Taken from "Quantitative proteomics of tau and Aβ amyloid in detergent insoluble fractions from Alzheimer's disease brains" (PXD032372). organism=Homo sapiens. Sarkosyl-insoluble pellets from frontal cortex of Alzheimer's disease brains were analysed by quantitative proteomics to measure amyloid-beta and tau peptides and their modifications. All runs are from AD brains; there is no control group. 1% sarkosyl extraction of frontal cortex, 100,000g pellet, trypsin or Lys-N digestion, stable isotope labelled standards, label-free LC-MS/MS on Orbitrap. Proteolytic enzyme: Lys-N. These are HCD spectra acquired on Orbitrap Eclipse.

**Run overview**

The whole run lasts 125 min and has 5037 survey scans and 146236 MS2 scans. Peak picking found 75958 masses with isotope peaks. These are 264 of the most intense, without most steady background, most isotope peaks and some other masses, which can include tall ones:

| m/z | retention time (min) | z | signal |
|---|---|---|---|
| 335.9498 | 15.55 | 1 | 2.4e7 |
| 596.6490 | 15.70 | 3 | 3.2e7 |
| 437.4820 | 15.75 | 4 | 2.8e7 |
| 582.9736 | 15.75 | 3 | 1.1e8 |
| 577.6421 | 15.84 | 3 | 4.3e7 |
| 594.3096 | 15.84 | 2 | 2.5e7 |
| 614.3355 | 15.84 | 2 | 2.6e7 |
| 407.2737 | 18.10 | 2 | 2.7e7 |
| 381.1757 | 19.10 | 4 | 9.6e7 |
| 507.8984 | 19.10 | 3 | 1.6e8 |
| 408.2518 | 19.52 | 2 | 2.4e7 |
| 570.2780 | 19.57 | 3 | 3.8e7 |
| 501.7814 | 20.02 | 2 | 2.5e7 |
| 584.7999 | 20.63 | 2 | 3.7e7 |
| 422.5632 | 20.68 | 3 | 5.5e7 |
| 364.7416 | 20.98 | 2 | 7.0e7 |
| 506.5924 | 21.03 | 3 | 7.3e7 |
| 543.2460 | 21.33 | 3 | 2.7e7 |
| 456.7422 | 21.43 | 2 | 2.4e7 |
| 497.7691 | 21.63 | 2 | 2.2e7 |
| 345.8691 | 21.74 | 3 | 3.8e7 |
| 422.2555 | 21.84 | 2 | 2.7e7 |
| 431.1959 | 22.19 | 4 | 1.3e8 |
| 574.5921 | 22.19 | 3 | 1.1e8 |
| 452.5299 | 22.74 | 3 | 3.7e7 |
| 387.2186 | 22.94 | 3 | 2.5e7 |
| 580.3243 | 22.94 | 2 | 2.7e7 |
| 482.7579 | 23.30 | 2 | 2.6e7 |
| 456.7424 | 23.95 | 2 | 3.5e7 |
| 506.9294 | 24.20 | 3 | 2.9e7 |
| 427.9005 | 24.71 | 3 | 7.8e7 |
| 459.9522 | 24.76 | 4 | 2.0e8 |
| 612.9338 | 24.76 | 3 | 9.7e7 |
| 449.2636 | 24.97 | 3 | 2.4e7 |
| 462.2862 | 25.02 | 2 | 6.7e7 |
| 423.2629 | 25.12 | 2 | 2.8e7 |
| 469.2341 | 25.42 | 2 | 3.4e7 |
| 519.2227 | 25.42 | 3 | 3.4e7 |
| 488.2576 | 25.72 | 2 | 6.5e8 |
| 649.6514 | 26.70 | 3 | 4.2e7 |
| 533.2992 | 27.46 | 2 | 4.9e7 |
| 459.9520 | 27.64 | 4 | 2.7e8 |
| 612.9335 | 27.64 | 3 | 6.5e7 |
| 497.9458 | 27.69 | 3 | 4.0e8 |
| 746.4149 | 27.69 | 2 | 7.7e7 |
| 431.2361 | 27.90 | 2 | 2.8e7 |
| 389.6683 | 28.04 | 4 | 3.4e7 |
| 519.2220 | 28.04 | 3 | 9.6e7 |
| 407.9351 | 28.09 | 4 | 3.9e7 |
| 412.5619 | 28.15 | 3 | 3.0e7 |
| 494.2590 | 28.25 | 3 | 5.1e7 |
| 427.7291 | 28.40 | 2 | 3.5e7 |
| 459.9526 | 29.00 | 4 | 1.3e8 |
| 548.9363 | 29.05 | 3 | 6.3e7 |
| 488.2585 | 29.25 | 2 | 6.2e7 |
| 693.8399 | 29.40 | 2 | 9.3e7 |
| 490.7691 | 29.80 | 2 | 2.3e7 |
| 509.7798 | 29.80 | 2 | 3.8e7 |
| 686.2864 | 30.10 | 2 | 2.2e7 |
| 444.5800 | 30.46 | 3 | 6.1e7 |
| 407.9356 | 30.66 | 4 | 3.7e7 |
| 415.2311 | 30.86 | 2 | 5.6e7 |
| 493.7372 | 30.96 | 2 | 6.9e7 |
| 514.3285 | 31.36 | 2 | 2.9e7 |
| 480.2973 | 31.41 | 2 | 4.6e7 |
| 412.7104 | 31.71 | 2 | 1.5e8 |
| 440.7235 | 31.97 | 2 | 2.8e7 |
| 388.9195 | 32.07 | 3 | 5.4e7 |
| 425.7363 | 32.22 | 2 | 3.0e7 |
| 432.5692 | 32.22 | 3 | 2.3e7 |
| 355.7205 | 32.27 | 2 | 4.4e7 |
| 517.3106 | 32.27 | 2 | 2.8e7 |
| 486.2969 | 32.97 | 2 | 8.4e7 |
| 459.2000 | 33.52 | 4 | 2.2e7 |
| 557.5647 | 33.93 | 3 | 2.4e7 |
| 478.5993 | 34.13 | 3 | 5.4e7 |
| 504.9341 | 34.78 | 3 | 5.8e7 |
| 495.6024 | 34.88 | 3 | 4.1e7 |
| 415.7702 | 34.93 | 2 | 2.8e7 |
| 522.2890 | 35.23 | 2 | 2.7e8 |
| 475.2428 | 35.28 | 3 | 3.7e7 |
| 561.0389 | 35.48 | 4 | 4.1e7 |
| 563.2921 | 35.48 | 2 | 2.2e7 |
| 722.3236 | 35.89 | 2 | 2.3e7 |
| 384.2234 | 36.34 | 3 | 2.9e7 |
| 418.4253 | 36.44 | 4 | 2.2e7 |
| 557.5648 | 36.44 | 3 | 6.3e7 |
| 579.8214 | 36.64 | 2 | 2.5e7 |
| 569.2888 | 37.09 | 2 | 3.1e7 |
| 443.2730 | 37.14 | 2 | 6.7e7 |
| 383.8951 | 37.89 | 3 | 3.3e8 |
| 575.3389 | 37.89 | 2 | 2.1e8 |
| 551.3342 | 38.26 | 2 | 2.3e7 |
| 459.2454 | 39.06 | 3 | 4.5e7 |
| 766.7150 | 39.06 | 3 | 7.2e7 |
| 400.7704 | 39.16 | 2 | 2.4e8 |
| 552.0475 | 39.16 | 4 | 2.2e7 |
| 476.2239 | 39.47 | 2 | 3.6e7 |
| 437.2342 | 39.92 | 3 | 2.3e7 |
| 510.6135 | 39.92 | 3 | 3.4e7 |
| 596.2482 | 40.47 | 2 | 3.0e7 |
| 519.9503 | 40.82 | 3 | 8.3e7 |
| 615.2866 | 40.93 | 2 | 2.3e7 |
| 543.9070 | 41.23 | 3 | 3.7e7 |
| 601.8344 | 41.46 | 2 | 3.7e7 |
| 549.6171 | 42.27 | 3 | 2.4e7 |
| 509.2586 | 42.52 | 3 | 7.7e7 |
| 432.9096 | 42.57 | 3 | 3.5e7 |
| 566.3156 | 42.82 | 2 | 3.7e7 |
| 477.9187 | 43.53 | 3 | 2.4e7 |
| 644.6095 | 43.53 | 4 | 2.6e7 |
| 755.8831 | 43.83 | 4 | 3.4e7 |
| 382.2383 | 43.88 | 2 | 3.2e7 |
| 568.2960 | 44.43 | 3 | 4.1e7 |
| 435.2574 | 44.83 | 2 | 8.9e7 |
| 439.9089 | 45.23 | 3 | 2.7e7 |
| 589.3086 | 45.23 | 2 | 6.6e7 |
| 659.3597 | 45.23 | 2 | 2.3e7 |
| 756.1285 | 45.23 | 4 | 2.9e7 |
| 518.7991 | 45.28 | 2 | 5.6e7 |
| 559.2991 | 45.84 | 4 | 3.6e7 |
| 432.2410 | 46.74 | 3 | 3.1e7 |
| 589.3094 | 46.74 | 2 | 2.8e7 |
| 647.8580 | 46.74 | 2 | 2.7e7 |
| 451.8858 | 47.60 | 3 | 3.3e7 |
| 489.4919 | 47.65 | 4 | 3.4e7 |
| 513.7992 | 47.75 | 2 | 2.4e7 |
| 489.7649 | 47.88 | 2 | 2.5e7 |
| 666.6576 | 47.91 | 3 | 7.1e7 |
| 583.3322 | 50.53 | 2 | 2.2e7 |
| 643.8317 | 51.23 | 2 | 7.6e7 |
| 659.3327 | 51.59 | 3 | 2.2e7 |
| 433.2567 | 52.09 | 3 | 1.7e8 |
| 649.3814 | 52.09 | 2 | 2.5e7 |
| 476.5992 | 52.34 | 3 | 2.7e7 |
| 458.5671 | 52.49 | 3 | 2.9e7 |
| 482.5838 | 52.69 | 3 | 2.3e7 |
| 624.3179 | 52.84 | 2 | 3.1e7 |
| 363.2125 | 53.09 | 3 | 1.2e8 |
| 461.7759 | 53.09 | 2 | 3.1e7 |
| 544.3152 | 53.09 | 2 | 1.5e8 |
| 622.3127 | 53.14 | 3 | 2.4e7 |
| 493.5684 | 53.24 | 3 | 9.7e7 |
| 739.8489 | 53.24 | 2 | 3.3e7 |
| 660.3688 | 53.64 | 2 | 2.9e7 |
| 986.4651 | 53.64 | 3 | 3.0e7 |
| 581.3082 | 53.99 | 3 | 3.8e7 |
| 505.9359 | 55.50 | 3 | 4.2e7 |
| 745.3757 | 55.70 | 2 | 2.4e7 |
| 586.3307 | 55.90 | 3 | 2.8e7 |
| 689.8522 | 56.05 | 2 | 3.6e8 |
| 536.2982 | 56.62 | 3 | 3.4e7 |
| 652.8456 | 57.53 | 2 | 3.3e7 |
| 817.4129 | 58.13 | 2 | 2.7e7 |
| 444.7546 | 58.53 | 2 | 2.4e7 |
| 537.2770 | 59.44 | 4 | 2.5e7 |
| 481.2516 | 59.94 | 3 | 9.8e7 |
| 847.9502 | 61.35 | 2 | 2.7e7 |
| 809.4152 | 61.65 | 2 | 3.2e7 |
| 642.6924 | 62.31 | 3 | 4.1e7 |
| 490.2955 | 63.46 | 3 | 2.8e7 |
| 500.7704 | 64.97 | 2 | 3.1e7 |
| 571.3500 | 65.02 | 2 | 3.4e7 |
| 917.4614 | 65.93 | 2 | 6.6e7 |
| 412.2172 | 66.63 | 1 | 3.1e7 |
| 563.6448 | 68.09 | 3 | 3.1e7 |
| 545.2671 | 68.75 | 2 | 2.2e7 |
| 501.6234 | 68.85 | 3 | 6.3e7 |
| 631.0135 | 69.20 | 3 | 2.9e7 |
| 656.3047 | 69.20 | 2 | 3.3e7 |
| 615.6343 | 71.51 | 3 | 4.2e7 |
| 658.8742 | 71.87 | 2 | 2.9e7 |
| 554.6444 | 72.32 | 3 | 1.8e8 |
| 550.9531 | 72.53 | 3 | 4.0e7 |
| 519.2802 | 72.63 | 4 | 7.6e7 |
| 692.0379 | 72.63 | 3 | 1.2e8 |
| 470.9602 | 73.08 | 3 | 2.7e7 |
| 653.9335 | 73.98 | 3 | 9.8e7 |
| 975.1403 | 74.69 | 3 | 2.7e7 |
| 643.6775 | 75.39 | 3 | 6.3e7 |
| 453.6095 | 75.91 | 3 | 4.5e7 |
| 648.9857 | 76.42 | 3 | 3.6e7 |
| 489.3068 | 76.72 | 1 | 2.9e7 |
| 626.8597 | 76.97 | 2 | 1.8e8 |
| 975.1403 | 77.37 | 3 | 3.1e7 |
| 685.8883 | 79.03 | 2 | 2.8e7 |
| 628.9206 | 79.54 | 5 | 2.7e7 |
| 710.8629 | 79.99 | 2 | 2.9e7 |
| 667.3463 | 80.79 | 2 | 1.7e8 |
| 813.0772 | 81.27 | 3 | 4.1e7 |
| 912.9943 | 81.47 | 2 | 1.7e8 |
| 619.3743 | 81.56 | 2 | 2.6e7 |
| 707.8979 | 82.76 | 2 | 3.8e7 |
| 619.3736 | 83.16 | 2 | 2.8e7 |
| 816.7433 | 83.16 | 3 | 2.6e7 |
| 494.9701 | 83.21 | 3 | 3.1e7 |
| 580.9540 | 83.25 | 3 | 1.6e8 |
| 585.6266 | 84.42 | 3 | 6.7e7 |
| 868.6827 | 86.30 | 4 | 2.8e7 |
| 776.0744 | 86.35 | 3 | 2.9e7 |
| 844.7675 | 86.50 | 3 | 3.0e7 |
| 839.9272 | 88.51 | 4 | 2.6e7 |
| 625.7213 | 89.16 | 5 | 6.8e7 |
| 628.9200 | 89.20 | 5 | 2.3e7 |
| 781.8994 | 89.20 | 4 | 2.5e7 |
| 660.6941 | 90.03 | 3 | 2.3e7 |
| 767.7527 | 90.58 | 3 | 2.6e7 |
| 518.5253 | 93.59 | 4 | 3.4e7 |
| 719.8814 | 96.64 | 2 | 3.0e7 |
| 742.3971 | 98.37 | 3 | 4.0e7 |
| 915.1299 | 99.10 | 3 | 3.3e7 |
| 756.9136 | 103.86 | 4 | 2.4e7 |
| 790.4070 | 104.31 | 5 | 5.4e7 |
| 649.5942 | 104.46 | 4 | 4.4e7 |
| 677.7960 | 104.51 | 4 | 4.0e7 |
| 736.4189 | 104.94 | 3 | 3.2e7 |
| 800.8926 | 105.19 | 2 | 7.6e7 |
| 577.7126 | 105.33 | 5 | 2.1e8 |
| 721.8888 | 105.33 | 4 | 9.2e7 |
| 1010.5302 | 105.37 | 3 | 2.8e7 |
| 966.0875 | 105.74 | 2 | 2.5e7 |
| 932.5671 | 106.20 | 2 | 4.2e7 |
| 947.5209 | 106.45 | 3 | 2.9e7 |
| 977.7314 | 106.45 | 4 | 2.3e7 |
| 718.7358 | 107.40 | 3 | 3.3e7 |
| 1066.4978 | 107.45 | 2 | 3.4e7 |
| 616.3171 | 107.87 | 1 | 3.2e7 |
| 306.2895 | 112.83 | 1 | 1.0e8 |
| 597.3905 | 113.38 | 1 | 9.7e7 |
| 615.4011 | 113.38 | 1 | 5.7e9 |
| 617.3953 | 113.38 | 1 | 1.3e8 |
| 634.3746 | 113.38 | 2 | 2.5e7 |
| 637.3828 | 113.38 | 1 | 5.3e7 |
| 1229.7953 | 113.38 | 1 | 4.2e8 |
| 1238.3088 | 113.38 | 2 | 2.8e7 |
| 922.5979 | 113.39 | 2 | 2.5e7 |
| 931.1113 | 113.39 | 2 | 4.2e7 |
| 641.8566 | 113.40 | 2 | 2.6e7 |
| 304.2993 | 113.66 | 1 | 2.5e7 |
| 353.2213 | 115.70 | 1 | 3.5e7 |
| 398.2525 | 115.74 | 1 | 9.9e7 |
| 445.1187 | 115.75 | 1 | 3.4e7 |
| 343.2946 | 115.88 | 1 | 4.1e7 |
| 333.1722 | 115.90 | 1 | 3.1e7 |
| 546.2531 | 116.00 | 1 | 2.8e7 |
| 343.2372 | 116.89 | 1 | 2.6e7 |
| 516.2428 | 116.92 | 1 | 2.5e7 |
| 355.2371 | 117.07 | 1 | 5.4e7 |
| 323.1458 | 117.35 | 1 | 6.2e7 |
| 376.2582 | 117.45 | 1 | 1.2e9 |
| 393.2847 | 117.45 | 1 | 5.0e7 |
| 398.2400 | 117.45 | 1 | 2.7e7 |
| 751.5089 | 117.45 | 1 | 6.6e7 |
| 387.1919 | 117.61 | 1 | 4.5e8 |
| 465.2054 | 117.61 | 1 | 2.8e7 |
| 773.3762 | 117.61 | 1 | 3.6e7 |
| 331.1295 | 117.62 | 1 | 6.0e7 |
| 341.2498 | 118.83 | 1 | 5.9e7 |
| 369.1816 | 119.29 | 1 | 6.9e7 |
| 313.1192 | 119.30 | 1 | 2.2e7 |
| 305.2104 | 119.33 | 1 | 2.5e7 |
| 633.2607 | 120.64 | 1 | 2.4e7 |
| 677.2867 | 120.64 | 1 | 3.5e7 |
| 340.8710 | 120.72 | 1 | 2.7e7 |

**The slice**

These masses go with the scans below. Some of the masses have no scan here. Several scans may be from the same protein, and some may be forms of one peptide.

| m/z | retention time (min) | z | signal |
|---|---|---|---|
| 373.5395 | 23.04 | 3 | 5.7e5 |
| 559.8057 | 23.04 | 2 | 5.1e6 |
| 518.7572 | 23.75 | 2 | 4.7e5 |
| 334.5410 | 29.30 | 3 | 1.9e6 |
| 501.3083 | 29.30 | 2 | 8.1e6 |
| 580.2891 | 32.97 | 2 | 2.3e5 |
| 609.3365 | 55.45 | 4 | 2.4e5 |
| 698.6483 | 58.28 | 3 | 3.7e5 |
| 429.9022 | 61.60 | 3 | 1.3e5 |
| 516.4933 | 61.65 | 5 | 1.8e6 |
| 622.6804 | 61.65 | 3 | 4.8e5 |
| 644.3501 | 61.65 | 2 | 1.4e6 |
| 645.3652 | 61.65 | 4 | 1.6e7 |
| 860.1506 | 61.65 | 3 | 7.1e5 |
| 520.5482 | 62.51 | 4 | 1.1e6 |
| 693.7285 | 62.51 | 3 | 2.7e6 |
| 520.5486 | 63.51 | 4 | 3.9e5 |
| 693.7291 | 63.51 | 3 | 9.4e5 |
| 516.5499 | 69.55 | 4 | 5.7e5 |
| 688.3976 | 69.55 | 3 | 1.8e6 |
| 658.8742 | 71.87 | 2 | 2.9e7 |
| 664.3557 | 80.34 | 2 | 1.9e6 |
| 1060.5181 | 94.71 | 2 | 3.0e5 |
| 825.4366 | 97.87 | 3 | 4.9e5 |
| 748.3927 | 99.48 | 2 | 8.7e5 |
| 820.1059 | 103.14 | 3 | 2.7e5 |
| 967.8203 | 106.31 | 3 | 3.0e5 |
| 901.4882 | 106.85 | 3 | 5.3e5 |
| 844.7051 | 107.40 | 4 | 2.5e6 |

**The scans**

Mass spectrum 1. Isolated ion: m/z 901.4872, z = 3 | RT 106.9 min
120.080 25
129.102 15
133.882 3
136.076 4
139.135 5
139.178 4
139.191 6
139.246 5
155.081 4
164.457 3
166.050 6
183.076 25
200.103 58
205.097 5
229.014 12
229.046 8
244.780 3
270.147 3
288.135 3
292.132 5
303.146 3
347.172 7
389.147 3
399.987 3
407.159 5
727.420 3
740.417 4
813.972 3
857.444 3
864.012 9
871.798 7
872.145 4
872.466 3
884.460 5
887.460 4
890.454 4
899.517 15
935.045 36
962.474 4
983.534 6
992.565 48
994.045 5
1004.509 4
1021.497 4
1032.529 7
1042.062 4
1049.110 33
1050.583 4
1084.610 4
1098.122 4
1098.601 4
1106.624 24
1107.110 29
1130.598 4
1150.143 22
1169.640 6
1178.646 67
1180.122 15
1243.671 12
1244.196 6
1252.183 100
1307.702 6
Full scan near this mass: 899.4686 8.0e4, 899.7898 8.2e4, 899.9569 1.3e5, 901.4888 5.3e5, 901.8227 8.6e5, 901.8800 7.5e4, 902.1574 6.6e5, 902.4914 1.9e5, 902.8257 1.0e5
Interpretation: AQFGSDLDAATQQLLSRGVRLTELL [good, 90%]
From: ATP synthase F(1) complex subunit alpha, mitochondrial (ATP5F1A, P25705)
Labelled peaks: y23²⁺ (1252.183), y22²⁺ (1178.646), b2 (200.103), y18²⁺ (992.565), y17²⁺ (935.045), y19²⁺ (1049.110), imm F (120.080), b2-NH3 (183.076), y20²⁺ (1106.624), y21²⁺ (1150.143), y16²⁺ (899.517), y23-NH3²⁺ (1243.671), y15²⁺ (864.012), b3 (347.172), y24-NH3²⁺ (1307.702), y22-H2O²⁺ (1169.640), FG internal (205.097), FGSD internal (407.159), FGS internal (292.132), y20-NH3²⁺ (1098.122)

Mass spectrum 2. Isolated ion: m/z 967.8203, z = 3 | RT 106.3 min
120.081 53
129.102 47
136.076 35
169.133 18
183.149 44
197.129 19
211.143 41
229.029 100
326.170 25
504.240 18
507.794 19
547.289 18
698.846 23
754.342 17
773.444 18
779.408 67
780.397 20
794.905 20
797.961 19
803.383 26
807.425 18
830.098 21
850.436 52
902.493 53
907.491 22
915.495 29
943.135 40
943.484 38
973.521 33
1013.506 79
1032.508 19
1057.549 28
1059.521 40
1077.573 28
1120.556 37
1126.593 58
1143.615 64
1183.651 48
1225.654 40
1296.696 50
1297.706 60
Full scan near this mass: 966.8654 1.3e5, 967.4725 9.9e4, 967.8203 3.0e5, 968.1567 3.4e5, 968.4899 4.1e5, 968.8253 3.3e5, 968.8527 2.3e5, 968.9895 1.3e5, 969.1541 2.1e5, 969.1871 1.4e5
Interpretation: KQGQYSPM[+15.9949]AIEEQVAVIYAGVRGYLD [good, 90%]
From: ATP synthase F(1) complex subunit alpha, mitochondrial (ATP5F1A, P25705)
Labelled peaks: y9 (1013.506), y7 (779.408), y12 iso1 (1297.706), y10 (1126.593), b2-H2O²⁺ (120.081), y8 (850.436), y12 (1296.696), y11 (1225.654), b10 (1120.556), imm Y (136.076), b14²⁺ (803.383), b9²⁺ (504.240)

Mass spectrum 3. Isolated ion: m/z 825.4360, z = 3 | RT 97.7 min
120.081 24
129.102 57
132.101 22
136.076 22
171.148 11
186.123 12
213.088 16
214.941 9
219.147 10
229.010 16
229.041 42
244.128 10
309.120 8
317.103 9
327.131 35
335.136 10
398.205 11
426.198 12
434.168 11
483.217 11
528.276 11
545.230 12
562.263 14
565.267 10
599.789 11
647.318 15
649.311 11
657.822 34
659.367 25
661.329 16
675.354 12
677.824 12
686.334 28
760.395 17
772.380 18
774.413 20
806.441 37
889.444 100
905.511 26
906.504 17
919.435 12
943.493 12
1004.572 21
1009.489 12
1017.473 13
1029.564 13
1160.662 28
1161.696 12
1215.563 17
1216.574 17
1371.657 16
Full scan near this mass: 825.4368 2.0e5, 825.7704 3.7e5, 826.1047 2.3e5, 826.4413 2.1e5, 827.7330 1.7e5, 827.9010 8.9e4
Interpretation: KGM[+15.9949]SLNLEPDNVGVVVFGNDKLI [firm, 99%]
From: ATP synthase F(1) complex subunit alpha, mitochondrial (ATP5F1A, P25705)
Labelled peaks: b8 (889.444), y7 (806.441), PDN internal (327.131), b12²⁺ (657.822), y11 (1160.662), b13²⁺ (686.334), y8 (905.511), y6 (659.367), imm F (120.081), y1 (132.101), y9 (1004.572), b11 iso1 (1216.574), b11 (1215.563), b7 (760.395), PD internal (213.088), b13 (1371.657), b6 (647.318), b2 (186.123), b13-NH3²⁺ (677.824), PDNV internal (426.198), PDNVG internal (483.217), b12-NH3²⁺ (649.311), FGND internal (434.168), DK internal (244.128)

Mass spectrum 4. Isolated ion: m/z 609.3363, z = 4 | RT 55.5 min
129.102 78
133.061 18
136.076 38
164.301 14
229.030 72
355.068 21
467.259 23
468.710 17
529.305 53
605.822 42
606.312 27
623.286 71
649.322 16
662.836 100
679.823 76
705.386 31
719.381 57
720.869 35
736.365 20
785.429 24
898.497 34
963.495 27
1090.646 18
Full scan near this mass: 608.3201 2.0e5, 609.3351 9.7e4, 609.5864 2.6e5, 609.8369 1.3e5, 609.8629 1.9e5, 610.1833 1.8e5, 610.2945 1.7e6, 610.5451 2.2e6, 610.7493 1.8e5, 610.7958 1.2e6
Interpretation: KQAQQQRNLDNIVLQQPRIGS [good, 90%]
From: Exocyst complex component 6B (EXOC6B, Q9Y2D4)
Labelled peaks: b11²⁺ (662.836), b12²⁺ (719.381), y5 (529.305), b10²⁺ (605.822), y8 (898.497), y7 (785.429), LQQP internal (467.259)

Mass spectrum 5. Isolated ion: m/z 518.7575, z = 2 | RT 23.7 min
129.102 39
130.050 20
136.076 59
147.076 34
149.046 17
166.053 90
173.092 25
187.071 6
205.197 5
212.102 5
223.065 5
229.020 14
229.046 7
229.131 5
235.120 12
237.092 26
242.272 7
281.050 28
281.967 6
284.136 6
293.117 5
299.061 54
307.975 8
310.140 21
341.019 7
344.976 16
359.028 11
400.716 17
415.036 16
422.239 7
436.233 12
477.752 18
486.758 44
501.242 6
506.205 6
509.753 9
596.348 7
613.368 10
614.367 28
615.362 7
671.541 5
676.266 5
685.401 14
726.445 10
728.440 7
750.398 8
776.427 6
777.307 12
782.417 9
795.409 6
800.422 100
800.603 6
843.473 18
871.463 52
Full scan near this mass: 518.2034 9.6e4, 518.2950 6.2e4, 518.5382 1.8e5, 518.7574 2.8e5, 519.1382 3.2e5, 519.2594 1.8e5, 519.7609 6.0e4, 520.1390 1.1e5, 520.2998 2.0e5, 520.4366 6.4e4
Interpretation: KRLTDADAM[+15.9949] [good, 90%]
From: ATP synthase F(1) complex subunit alpha, mitochondrial (ATP5F1A, P25705)
Labelled peaks: b7 (800.422), y1 (166.053), b8 (871.463), precursor-CH4SO²⁺ (486.758), b5 (614.367), y2 (237.092), y2-CH4SO (173.092), a8 (843.473), b7²⁺ (400.716), b6 (685.401), b8²⁺ (436.233), precursor-H2O²⁺ (509.753), b7-H2O (782.417), b5-H2O (596.348)

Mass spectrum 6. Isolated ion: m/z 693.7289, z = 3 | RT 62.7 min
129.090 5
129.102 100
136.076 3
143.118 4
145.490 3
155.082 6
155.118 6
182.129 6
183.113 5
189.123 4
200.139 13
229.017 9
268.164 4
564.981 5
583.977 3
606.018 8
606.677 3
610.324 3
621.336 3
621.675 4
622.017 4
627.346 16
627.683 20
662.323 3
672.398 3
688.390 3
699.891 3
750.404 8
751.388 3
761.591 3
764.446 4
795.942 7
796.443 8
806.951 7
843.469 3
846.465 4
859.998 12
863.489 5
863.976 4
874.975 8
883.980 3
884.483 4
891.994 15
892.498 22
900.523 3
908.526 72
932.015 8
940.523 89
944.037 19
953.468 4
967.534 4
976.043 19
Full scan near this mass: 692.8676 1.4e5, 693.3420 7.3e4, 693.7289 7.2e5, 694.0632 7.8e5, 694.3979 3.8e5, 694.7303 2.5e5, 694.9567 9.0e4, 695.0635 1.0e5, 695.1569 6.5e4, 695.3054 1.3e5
Interpretation: KAPGIIPRISVREPM[+15.9949]QTGI [good, 90%]
From: ATP synthase F(1) complex subunit alpha, mitochondrial (ATP5F1A, P25705)
Labelled peaks: y17²⁺ (940.523), y17-CH4SO²⁺ (908.526), y16²⁺ iso1 (892.498), y18²⁺ (976.043), y16²⁺ (891.994), b2 (200.139), y16-CH4SO²⁺ (859.998), y13²⁺ (750.404), y17-NH3²⁺ (932.015), y14²⁺ (806.951), b2-H2O (182.129), b2-NH3 (183.113), y15²⁺ (863.489), y18-NH3²⁺ (967.534), y2 (189.123), PGI internal (268.164), precursor-CH4SO³⁺ (672.398), y6 (662.323)

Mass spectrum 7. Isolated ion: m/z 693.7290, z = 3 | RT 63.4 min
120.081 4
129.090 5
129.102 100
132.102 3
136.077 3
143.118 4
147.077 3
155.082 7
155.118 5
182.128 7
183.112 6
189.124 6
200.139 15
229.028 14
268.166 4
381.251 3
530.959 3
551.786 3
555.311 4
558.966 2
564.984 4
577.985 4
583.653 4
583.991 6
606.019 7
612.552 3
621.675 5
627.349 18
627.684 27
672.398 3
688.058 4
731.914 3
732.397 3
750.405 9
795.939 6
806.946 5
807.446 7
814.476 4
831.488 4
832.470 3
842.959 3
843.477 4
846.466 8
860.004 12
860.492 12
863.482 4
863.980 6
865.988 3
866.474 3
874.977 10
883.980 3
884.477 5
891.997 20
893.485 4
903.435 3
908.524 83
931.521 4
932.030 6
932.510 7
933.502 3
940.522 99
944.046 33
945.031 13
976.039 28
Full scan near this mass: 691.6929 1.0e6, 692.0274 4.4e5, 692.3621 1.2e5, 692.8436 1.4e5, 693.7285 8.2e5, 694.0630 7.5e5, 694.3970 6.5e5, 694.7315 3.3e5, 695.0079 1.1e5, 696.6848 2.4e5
Same precursor as scan 6. Recurring here: scan 6's b2, y2, y13²⁺, y14²⁺, y15²⁺, y16²⁺, y17²⁺ and y18²⁺.
Interpretation: KAPGIIPRISVREPM[+15.9949]QTGI [firm, 99%]
From: ATP synthase F(1) complex subunit alpha, mitochondrial (ATP5F1A, P25705)
Labelled peaks: y17²⁺ (940.522), y17-CH4SO²⁺ (908.524), y18-CH4SO²⁺ (944.046), y18²⁺ (976.039), y17³⁺ iso1 (627.684), y16²⁺ (891.997), y17³⁺ (627.349), b2 (200.139), y16-CH4SO²⁺ (860.004), y13²⁺ (750.405), b2-H2O (182.128), y14²⁺ iso1 (807.446), y17-H2O²⁺ iso1 (932.030), b2-NH3 (183.112), y2 (189.124), y15²⁺ iso1 (863.980), y14²⁺ (806.946), PGI internal (268.166), y17-H2O²⁺ (931.521), y15²⁺ (863.482), precursor-NH3³⁺ (688.058), b15²⁺ (831.488), PGII internal (381.251), y1 (132.102), precursor-CH4SO³⁺ (672.398)

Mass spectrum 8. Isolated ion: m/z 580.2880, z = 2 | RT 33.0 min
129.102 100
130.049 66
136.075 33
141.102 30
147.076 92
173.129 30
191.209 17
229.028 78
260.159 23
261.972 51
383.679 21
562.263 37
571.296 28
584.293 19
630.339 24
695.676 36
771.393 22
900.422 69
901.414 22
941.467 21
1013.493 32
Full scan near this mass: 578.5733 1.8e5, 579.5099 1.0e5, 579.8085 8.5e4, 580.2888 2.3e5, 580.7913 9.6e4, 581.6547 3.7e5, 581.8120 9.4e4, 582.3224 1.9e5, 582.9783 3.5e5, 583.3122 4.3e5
Interpretation: KGHTFAEELQ [good, 90%]
From: Corrinoid adenosyltransferase MMAB (MMAB, Q96EY8)
Labelled peaks: y1 (147.076), b8 (900.422), y1-NH3 (130.049), b9 (1013.493), b5 (571.296), y2 (260.159)

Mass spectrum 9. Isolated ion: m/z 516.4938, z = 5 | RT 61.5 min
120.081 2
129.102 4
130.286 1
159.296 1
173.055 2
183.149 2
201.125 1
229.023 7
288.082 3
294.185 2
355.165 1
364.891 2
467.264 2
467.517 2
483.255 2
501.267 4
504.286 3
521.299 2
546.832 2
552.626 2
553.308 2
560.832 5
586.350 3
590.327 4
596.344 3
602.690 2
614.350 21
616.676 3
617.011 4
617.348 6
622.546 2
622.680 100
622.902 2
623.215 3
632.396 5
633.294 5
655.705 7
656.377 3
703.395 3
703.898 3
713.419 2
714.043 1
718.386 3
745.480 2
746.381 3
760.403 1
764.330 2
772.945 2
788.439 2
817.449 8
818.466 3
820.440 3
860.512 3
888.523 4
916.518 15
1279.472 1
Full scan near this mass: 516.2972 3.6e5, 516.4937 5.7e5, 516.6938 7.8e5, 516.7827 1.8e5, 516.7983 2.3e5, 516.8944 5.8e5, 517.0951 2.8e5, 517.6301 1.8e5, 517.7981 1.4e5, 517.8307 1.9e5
Interpretation: KAVDSLVPIGRGQRELIIGDRQTG [good, 90%]
From: ATP synthase F(1) complex subunit alpha, mitochondrial (ATP5F1A, P25705)
Labelled peaks: y17³⁺ (622.680), b6 (614.350), y23³⁺ (817.449), y18³⁺ (655.705), y6 (633.294), b5 (501.267), y16³⁺ (590.327), y7 (746.381), b16²⁺ (860.512), b6-H2O (596.344), b5-H2O (483.255), b7 (713.419), GD internal (173.055), y15³⁺ (552.626), SL internal (201.125)

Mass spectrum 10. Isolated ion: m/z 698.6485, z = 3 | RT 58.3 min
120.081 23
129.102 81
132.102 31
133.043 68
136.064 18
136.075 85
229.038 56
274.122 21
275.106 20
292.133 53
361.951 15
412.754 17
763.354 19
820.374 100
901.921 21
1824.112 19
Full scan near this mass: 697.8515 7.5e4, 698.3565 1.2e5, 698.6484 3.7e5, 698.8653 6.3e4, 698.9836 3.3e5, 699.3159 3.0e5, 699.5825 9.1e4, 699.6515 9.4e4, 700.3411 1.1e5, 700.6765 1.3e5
Interpretation: KTSDVTSTKGNEFEDYC[+57.0215]L [tentative, 60%]
From: Probable ATP-dependent RNA helicase DDX6 (DDX6, P26196), if the peptide is right
Labelled peaks: b15²⁺ (820.374), imm Y (136.075), imm C(cam) (133.043), y2 (292.133), y1 (132.102), imm F (120.081), y2-H2O (274.122), b16²⁺ (901.921)

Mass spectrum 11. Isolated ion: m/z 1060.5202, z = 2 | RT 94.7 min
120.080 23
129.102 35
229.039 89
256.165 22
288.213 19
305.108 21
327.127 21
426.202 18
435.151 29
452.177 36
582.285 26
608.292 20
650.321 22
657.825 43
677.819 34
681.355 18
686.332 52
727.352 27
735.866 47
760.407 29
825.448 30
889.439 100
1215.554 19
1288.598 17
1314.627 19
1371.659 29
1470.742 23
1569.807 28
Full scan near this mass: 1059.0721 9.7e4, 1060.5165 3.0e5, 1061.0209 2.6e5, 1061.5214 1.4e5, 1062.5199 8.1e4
Relative to scan 3, this peptide measures about 354.26 Da lighter. The peaks in common include that scan's b7, b8, b11, b12²⁺, b13 and b13²⁺. Moved by the same mass: that scan's y6 to 305.108 (y3 here), y7 to 452.177 (y4 here), y9 to 650.321 (y6 here).
Interpretation: KGM[+15.9949]SLNLEPDNVGVVVFGND [good, 90%]
From: ATP synthase F(1) complex subunit alpha, mitochondrial (ATP5F1A, P25705)
Labelled peaks: b8 (889.439), b13²⁺ (686.332), b14²⁺ (735.866), b12²⁺ (657.825), y4 (452.177), b13-NH3²⁺ (677.819), b8-CH4SO (825.448), b7 (760.407), b13 (1371.659), y4-NH3 (435.151), b15 (1569.807), b14-NH3²⁺ (727.352), PDNVGV internal (582.285), b14 (1470.742), imm F (120.080), VGV internal (256.165), y6 (650.321), y3 (305.108), PDN internal (327.127), b11²⁺ (608.292), b11 (1215.554), b12 (1314.627), PDNV internal (426.202)

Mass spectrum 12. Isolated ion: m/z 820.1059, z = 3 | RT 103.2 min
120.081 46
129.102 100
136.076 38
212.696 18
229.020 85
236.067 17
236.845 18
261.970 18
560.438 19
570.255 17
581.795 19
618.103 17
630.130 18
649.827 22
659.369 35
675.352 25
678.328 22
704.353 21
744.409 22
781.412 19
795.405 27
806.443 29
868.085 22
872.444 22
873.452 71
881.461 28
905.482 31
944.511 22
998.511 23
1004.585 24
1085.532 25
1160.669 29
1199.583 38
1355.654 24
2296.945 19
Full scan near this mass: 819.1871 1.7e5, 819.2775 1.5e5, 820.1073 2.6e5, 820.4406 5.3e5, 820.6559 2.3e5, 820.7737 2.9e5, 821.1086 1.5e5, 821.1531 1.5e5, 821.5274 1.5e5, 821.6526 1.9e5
Relative to scan 3, the neutral mass is about 15.99 Da lighter. Recurring here: scan 3's y6, y7, y9 and y11. Shifted by that mass, divided by the ion's charge: scan 3's b7 to 744.409, b8 to 873.452, b11 to 1199.583, b12²⁺ to 649.827, b13 to 1355.654.
Interpretation: KGMSLNLEPDNVGVVVFGNDKLI [good, 90%]
From: ATP synthase F(1) complex subunit alpha, mitochondrial (ATP5F1A, P25705)
Labelled peaks: b8 (873.452), imm F (120.081), b11 (1199.583), y6 (659.369), y17-H2O²⁺ (905.482), y11 (1160.669), y7 (806.443), b10 (1085.532), b13 (1355.654), y9 (1004.585), b13²⁺ (678.328), b12²⁺ (649.827), b7 (744.409)

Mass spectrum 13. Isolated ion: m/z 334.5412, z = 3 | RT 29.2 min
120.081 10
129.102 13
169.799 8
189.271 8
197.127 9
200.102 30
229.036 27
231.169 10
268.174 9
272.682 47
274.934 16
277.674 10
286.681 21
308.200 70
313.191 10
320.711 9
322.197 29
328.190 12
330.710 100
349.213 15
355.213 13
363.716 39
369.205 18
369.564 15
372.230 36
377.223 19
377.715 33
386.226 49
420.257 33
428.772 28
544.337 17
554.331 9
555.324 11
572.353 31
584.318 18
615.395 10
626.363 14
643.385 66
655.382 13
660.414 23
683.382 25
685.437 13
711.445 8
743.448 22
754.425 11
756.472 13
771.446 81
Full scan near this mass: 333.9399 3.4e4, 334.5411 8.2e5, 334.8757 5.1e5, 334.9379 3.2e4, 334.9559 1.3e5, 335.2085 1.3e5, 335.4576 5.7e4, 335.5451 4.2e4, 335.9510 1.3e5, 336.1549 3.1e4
Interpretation: KRSTVAQLV [firm, 98%]
From: ATP synthase F(1) complex subunit alpha, mitochondrial (ATP5F1A, P25705)
Labelled peaks: b7 (771.446), b6 (643.385), b7²⁺ (386.226), b3 (372.230), b7-NH3²⁺ (377.715), b5 (572.353), AQ internal (200.102), b6²⁺ (322.197), a7 (743.448), b5²⁺ (286.681), b7-H2O²⁺ (377.223), b6-NH3 (626.363), b3-NH3 (355.213), b7-NH3 (754.425), b5-NH3 (555.324), y2 (231.169), b6-H2O²⁺ (313.191), b5-H2O²⁺ (277.674), a6 (615.395), b5-H2O (554.331), b2-NH3 (268.174)

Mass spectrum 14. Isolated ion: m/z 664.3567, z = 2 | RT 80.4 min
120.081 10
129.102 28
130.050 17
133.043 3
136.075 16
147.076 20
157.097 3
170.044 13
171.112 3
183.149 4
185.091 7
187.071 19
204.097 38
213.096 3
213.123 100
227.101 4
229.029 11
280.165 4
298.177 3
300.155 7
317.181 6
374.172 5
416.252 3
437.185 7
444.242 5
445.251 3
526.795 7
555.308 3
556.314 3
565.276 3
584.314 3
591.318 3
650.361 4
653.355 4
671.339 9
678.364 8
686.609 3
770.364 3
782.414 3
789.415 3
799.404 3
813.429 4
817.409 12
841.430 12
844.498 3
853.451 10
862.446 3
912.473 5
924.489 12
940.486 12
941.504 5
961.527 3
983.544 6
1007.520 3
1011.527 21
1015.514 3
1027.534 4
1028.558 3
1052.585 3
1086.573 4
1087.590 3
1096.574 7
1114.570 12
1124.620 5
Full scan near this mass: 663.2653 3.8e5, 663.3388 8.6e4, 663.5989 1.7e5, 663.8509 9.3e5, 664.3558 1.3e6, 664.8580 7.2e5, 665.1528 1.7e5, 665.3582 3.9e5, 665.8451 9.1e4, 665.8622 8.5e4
Interpretation: KLYC[+57.0215]IYVAIGQ [firm, 99%]
From: ATP synthase F(1) complex subunit alpha, mitochondrial (ATP5F1A, P25705)
Labelled peaks: y2 (204.097), b8 (1011.527), y1 (147.076), y2-NH3 (187.071), y1-NH3 (130.050), imm Y (136.075), b7 (940.486), b6 (841.430), b5 (678.364), y3-NH3 (300.155), LYC[+57.0215] internal (437.185), y3 (317.181), b9 (1124.620), y6 (650.361), a6 (813.429), b10²⁺ (591.318), imm C(cam) (133.043), b4 (565.276)

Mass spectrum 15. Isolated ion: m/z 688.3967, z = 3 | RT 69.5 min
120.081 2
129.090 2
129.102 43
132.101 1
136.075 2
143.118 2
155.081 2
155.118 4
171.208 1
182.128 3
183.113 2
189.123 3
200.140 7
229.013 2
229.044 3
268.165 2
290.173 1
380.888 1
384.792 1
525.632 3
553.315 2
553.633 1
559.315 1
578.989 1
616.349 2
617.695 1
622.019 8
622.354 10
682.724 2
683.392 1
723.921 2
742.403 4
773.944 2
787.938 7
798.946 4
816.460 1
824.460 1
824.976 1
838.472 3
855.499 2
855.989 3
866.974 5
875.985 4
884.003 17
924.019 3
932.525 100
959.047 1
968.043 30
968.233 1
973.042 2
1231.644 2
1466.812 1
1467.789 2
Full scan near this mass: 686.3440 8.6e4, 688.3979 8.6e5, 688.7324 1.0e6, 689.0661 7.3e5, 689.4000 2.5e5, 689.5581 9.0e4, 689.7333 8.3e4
Against scan 6, this peptide measures about 16.00 Da lighter. Shared peaks include that scan's b2 and y2. Shifted by that mass, divided by the ion's charge: that scan's y13²⁺ to 742.403, y14²⁺ to 798.946, y15²⁺ to 855.499, y16²⁺ to 884.003, y17²⁺ to 932.525.
Interpretation: KAPGIIPRISVREPMQTGI [firm, 99%]
From: ATP synthase F(1) complex subunit alpha, mitochondrial (ATP5F1A, P25705)
Labelled peaks: y17²⁺ (932.525), y18²⁺ (968.043), y16²⁺ (884.003), y17³⁺ iso1 (622.354), y17³⁺ (622.019), b2 (200.140), y14²⁺ (798.946), y13²⁺ (742.403), y2 (189.123), y17-NH3²⁺ (924.019), b2-H2O (182.128), PGI internal (268.165), y15²⁺ (855.499), PG internal (155.081), b2-NH3 (183.113), precursor-NH3³⁺ (682.724), y1 (132.101), y18-H2O²⁺ (959.047), y3 (290.173)

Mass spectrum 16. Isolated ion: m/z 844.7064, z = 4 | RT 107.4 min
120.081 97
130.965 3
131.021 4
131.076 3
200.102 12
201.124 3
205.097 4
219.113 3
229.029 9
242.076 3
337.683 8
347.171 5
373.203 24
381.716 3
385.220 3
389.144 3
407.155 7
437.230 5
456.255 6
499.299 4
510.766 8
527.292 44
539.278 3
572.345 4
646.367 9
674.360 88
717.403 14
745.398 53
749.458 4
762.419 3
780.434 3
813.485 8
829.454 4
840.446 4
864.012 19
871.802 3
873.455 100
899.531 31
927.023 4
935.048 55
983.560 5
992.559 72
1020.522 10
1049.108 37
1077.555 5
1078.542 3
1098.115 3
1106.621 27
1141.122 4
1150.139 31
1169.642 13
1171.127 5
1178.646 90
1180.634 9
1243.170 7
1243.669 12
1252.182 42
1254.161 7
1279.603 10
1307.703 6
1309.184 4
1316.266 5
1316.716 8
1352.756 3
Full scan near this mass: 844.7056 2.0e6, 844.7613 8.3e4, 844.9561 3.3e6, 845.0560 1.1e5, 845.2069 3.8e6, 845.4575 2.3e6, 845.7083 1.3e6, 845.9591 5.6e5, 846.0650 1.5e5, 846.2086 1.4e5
Relative to scan 1, the neutral mass is about 673.36 Da heavier. Recurring here: scan 1's y16²⁺, y17²⁺, y18²⁺, y19²⁺, y20²⁺, y21²⁺, y22²⁺ and y23²⁺. Moved by the same mass: scan 1's b2 to 873.455 (b8 here), b3 to 1020.522 (b9 here).
Interpretation: REVAAFAQFGSDLDAATQQLLSRGVRLTELL [firm, 99%]
From: ATP synthase F(1) complex subunit alpha, mitochondrial (ATP5F1A, P25705)
Labelled peaks: b8 (873.455), imm F (120.081), y22²⁺ (1178.646), b6 (674.360), y18²⁺ (992.559), y17²⁺ (935.048), b7 (745.398), b5 (527.292), y23²⁺ (1252.182), y19²⁺ (1049.108), y16²⁺ (899.531), y21²⁺ (1150.139), y20²⁺ (1106.621), b7²⁺ (373.203), y15²⁺ (864.012), a7 (717.403), y22-H2O²⁺ (1169.642), y23-NH3²⁺ (1243.669), AQ internal (200.102), b9 (1020.522), b12 (1279.603), a6 (646.367), y14²⁺ (813.485), b9²⁺ (510.766), b6²⁺ (337.683), FGSD internal (407.155), y23-H2O²⁺ (1243.170), b4 (456.255), y24-NH3²⁺ (1307.703), FAQ internal (347.171), b8²⁺ (437.230), b10 (1077.555), y18-H2O²⁺ (983.560), precursor-NH3⁴⁺ (840.446), FG internal (205.097), y10²⁺ (572.345), y13²⁺ (749.458), y21-H2O²⁺ (1141.122), a5 (499.299), y20-NH3²⁺ (1098.115), b10²⁺ (539.278), b3 (385.220), AF internal (219.113), LS internal (201.124)

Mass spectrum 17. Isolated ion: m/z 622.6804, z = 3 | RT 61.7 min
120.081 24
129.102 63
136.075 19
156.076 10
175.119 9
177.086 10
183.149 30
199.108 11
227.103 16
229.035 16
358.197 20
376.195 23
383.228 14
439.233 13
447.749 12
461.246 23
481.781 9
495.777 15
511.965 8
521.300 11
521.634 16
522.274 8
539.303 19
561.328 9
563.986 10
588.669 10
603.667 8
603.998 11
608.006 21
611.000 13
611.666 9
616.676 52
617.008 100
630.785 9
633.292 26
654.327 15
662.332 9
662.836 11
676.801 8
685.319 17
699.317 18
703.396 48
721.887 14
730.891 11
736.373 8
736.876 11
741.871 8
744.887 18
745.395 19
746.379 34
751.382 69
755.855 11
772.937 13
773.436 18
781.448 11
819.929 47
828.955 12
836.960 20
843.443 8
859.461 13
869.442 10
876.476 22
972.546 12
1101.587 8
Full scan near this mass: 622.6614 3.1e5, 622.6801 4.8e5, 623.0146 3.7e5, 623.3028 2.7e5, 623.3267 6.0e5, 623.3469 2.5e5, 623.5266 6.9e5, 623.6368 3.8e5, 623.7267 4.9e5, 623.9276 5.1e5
Interpretation: PIGRGQRELIIGDRQTG [firm, 99%]
From: ATP synthase F(1) complex subunit alpha, mitochondrial (ATP5F1A, P25705)
Labelled peaks: precursor-NH3³⁺ (617.008), precursor-H2O³⁺ (616.676), b13²⁺ (703.396), y15-NH3²⁺ (819.929), y7 (746.379), a2 (183.149), y6 (633.292), y4 (461.246), b8-H2O (876.476), b15-NH3²⁺ (836.960), b14-NH3²⁺ iso1 (773.436), b9-NH3²⁺ (495.777), y13²⁺ (721.887), b7²⁺ (383.228), b14-NH3²⁺ (772.937), b8-NH3²⁺ (439.233), y8 (859.461), b8²⁺ (447.749), y9 (972.546), b14²⁺ (781.448), y2 (177.086), y10 (1101.587)

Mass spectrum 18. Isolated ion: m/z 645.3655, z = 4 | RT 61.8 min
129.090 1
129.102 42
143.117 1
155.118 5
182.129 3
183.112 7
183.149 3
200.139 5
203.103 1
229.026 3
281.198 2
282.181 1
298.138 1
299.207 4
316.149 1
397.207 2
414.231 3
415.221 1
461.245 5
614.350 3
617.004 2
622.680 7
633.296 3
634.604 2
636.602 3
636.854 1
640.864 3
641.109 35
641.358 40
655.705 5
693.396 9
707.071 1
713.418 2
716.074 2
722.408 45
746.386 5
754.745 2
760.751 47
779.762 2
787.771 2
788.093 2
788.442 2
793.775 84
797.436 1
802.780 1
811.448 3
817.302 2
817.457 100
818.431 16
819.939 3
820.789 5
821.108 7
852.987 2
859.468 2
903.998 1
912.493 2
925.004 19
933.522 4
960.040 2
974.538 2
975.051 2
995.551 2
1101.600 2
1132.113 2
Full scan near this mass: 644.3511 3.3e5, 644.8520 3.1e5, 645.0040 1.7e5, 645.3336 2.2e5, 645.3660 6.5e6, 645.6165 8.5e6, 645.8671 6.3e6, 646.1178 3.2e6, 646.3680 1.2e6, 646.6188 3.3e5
The same neutral mass as scan 9, in a different charge state and at about the same time. Recurring here: scan 9's b6, b7, y6, y7, y17³⁺, y18³⁺ and y23³⁺.
Interpretation: KAVDSLVPIGRGQRELIIGDRQTG [firm, 99%]
From: ATP synthase F(1) complex subunit alpha, mitochondrial (ATP5F1A, P25705)
Labelled peaks: y23³⁺ (817.457), y22³⁺ (793.775), y21³⁺ (760.751), y20³⁺ (722.408), precursor-NH3⁴⁺ iso1 (641.358), precursor-NH3⁴⁺ (641.109), y17-NH3²⁺ (925.004), y19³⁺ (693.396), b2-NH3 (183.112), y17³⁺ (622.680), b2 (200.139), y18³⁺ (655.705), y7 (746.386), y4 (461.245), y17²⁺ (933.522), b3 (299.207), b4 (414.231), precursor-H2O⁴⁺ (640.864), y6 (633.296), y15-NH3²⁺ (819.939), b6 (614.350), b2-H2O (182.129), y18-NH3²⁺ (974.538), y8 (859.468), y10 (1101.600), y21-NH3²⁺ (1132.113), b4-NH3 (397.207), b7 (713.418), b3-H2O (281.198), DSL internal (316.149), b3-NH3 (282.181), VDSL internal (415.221), DSL-H2O internal (298.138)

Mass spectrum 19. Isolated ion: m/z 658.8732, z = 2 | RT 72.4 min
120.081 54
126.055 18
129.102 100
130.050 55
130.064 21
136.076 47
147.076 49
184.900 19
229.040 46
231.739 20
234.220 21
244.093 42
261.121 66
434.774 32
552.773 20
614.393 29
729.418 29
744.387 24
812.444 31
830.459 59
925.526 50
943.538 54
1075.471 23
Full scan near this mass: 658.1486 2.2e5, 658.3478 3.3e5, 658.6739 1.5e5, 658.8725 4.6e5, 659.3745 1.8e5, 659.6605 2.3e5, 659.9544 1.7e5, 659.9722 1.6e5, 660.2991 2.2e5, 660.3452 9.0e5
Interpretation: KTSIAIDTIINQ [firm, 99%]
From: ATP synthase F(1) complex subunit alpha, mitochondrial (ATP5F1A, P25705)
Labelled peaks: y2 (261.121), b8 (830.459), y1-NH3 (130.050), b9 (943.538), b9-H2O (925.526), y1 (147.076), y2-NH3 (244.093), b8-H2O (812.444), b6 (614.393), b7 (729.418)

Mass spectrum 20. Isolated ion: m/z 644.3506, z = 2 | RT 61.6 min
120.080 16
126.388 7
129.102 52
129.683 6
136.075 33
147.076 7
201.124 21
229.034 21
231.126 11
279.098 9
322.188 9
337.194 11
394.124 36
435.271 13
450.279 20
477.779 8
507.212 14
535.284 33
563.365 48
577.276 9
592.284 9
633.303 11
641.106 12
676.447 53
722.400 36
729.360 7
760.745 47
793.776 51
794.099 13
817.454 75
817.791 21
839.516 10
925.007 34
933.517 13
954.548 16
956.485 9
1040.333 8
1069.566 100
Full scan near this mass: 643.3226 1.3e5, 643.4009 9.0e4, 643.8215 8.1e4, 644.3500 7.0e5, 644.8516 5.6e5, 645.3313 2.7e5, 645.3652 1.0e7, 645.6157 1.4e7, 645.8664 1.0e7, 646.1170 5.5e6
Interpretation: KHALIIYDDLS [firm, 99%]
From: ATP synthase F(1) complex subunit alpha, mitochondrial (ATP5F1A, P25705)
Labelled peaks: b9 (1069.566), b6 (676.447), b5 (563.365), YDD internal (394.124), b9²⁺ (535.284), imm Y (136.075), y2-H2O (201.124), b4 (450.279), b8 (954.548), HALI internal (435.271), b3 (337.194), b7 (839.516), HAL internal (322.188), b8²⁺ (477.779)

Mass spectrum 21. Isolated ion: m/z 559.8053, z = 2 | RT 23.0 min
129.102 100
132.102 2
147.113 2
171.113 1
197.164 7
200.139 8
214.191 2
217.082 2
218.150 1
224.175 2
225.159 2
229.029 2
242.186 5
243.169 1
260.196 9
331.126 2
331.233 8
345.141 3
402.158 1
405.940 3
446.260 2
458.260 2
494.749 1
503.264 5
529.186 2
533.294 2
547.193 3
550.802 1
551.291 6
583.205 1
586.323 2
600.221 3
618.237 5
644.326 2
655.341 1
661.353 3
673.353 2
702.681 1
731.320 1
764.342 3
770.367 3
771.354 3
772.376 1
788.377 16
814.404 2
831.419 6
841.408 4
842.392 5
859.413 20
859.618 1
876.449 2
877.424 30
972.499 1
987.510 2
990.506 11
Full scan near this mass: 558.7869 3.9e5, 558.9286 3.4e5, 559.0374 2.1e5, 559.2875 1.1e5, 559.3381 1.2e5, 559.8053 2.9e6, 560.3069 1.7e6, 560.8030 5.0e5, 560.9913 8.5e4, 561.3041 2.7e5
Interpretation: KISEQSDAKL [firm, 99%]
From: ATP synthase F(1) complex subunit alpha, mitochondrial (ATP5F1A, P25705)
Labelled peaks: y8 (877.424), b8 (859.413), b7 (788.377), y9 (990.506), y2 (260.196), y3 (331.233), AK internal (200.139), a8 (831.419), precursor-NH3²⁺ (551.291), b2 (242.186), b8-NH3 (842.392), b8-H2O (841.408), SEQ internal (345.141), b7-NH3 (771.354), y6 (661.353), b7-H2O (770.367), y5 (533.294), b2-NH3 (225.159), y1 (132.102), y6-NH3 (644.326), b5 (586.323), b6 (673.353), SE internal (217.082), b9 (987.510), QSD internal (331.126), y4 (446.260), b2-H2O (224.175), b4 (458.260), a2 (214.191), precursor-H2O²⁺ (550.802), y9-H2O (972.499), b6-H2O (655.341), y2-NH3 (243.169), y7-H2O (772.376)

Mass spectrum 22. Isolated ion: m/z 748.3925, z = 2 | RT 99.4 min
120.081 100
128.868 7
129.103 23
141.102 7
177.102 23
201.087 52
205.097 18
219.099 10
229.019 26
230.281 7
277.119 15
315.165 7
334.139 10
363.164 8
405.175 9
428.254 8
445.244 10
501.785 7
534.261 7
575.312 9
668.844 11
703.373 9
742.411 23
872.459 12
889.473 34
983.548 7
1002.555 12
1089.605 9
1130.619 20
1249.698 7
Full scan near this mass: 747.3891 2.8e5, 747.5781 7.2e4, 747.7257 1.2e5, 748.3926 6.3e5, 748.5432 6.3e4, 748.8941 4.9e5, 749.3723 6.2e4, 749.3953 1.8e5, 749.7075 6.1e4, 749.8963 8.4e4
Interpretation: KE[+57.0215]IVTNFLAGFEA [tentative, 55%] / [+57.0215]-KEIVTNFLAGFEA [speculative, 15%]
From: ATP synthase F(1) complex subunit alpha, mitochondrial (ATP5F1A, P25705), if the peptide is right
Labelled peaks (top candidate): imm F (120.081), y2-H2O (201.087), b7 (889.473), b6 (742.411), GF-CO internal (177.102), b10 (1130.619), GF internal (205.097), FE internal (277.119), b7-NH3 (872.459), b8 (1002.555), y2 (219.099), b7²⁺ (445.244), GFE internal (334.139), y4-H2O (405.175), TNF internal (363.164), b3 (428.254), b8²⁺ (501.785), b2 (315.165)

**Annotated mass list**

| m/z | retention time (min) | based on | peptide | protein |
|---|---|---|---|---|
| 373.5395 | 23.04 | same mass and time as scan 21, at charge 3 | KISEQSDAKL | ATP5F1A |
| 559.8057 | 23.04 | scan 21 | KISEQSDAKL | ATP5F1A |
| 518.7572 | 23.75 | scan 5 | KRLTDADAM[+15.9949] | ATP5F1A |
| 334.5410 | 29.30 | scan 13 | KRSTVAQLV | ATP5F1A |
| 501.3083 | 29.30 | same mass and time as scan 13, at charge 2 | KRSTVAQLV | ATP5F1A |
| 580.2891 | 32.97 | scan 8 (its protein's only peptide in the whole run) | KGHTFAEELQ | MMAB (rests on one peptide) |
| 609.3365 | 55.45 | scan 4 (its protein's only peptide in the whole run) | KQAQQQRNLDNIVLQQPRIGS | EXOC6B (rests on one peptide) |
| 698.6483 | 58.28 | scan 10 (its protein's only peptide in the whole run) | KTSDVTSTKGNEFEDYC[+57.0215]L (uncertain) | DDX6, if the peptide is right (rests on one peptide) |
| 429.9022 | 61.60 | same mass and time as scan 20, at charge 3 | KHALIIYDDLS | ATP5F1A |
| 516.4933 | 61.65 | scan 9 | KAVDSLVPIGRGQRELIIGDRQTG | ATP5F1A |
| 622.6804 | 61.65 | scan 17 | PIGRGQRELIIGDRQTG | ATP5F1A |
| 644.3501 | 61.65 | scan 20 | KHALIIYDDLS | ATP5F1A |
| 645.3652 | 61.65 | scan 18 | KAVDSLVPIGRGQRELIIGDRQTG | ATP5F1A |
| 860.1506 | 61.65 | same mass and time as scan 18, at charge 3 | KAVDSLVPIGRGQRELIIGDRQTG | ATP5F1A |
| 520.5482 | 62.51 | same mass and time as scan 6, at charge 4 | KAPGIIPRISVREPM[+15.9949]QTGI | ATP5F1A |
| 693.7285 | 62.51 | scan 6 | KAPGIIPRISVREPM[+15.9949]QTGI | ATP5F1A |
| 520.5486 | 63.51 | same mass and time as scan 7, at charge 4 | KAPGIIPRISVREPM[+15.9949]QTGI | ATP5F1A |
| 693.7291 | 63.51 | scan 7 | KAPGIIPRISVREPM[+15.9949]QTGI | ATP5F1A |
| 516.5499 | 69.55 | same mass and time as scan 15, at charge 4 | KAPGIIPRISVREPMQTGI | ATP5F1A |
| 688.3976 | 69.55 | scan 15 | KAPGIIPRISVREPMQTGI | ATP5F1A |
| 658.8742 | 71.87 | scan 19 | KTSIAIDTIINQ | ATP5F1A |
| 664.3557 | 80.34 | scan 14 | KLYC[+57.0215]IYVAIGQ | ATP5F1A |
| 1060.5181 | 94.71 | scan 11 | KGM[+15.9949]SLNLEPDNVGVVVFGND | ATP5F1A |
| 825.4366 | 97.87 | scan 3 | KGM[+15.9949]SLNLEPDNVGVVVFGNDKLI | ATP5F1A |
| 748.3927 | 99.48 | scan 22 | KE[+57.0215]IVTNFLAGFEA (uncertain) | ATP5F1A, if the peptide is right |
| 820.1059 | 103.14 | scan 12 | KGMSLNLEPDNVGVVVFGNDKLI | ATP5F1A |
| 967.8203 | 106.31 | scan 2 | KQGQYSPM[+15.9949]AIEEQVAVIYAGVRGYLD | ATP5F1A |
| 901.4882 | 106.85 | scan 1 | AQFGSDLDAATQQLLSRGVRLTELL | ATP5F1A |
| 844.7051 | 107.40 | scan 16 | REVAAFAQFGSDLDAATQQLLSRGVRLTELL | ATP5F1A |

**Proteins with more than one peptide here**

- Scans 1, 2, 3, 5, 6, 7, 9, 11, 12, 13, 14, 15, 16, 17, 18, 19, 20 and 21: 14 peptides of ATP synthase F(1) complex subunit alpha, mitochondrial (ATP5F1A, P25705). These scans cover residues 103-125, 175-229, 241-269, 305-315, 441-497 and 531-540 of its 553 residues. Scan 22 may belong here too.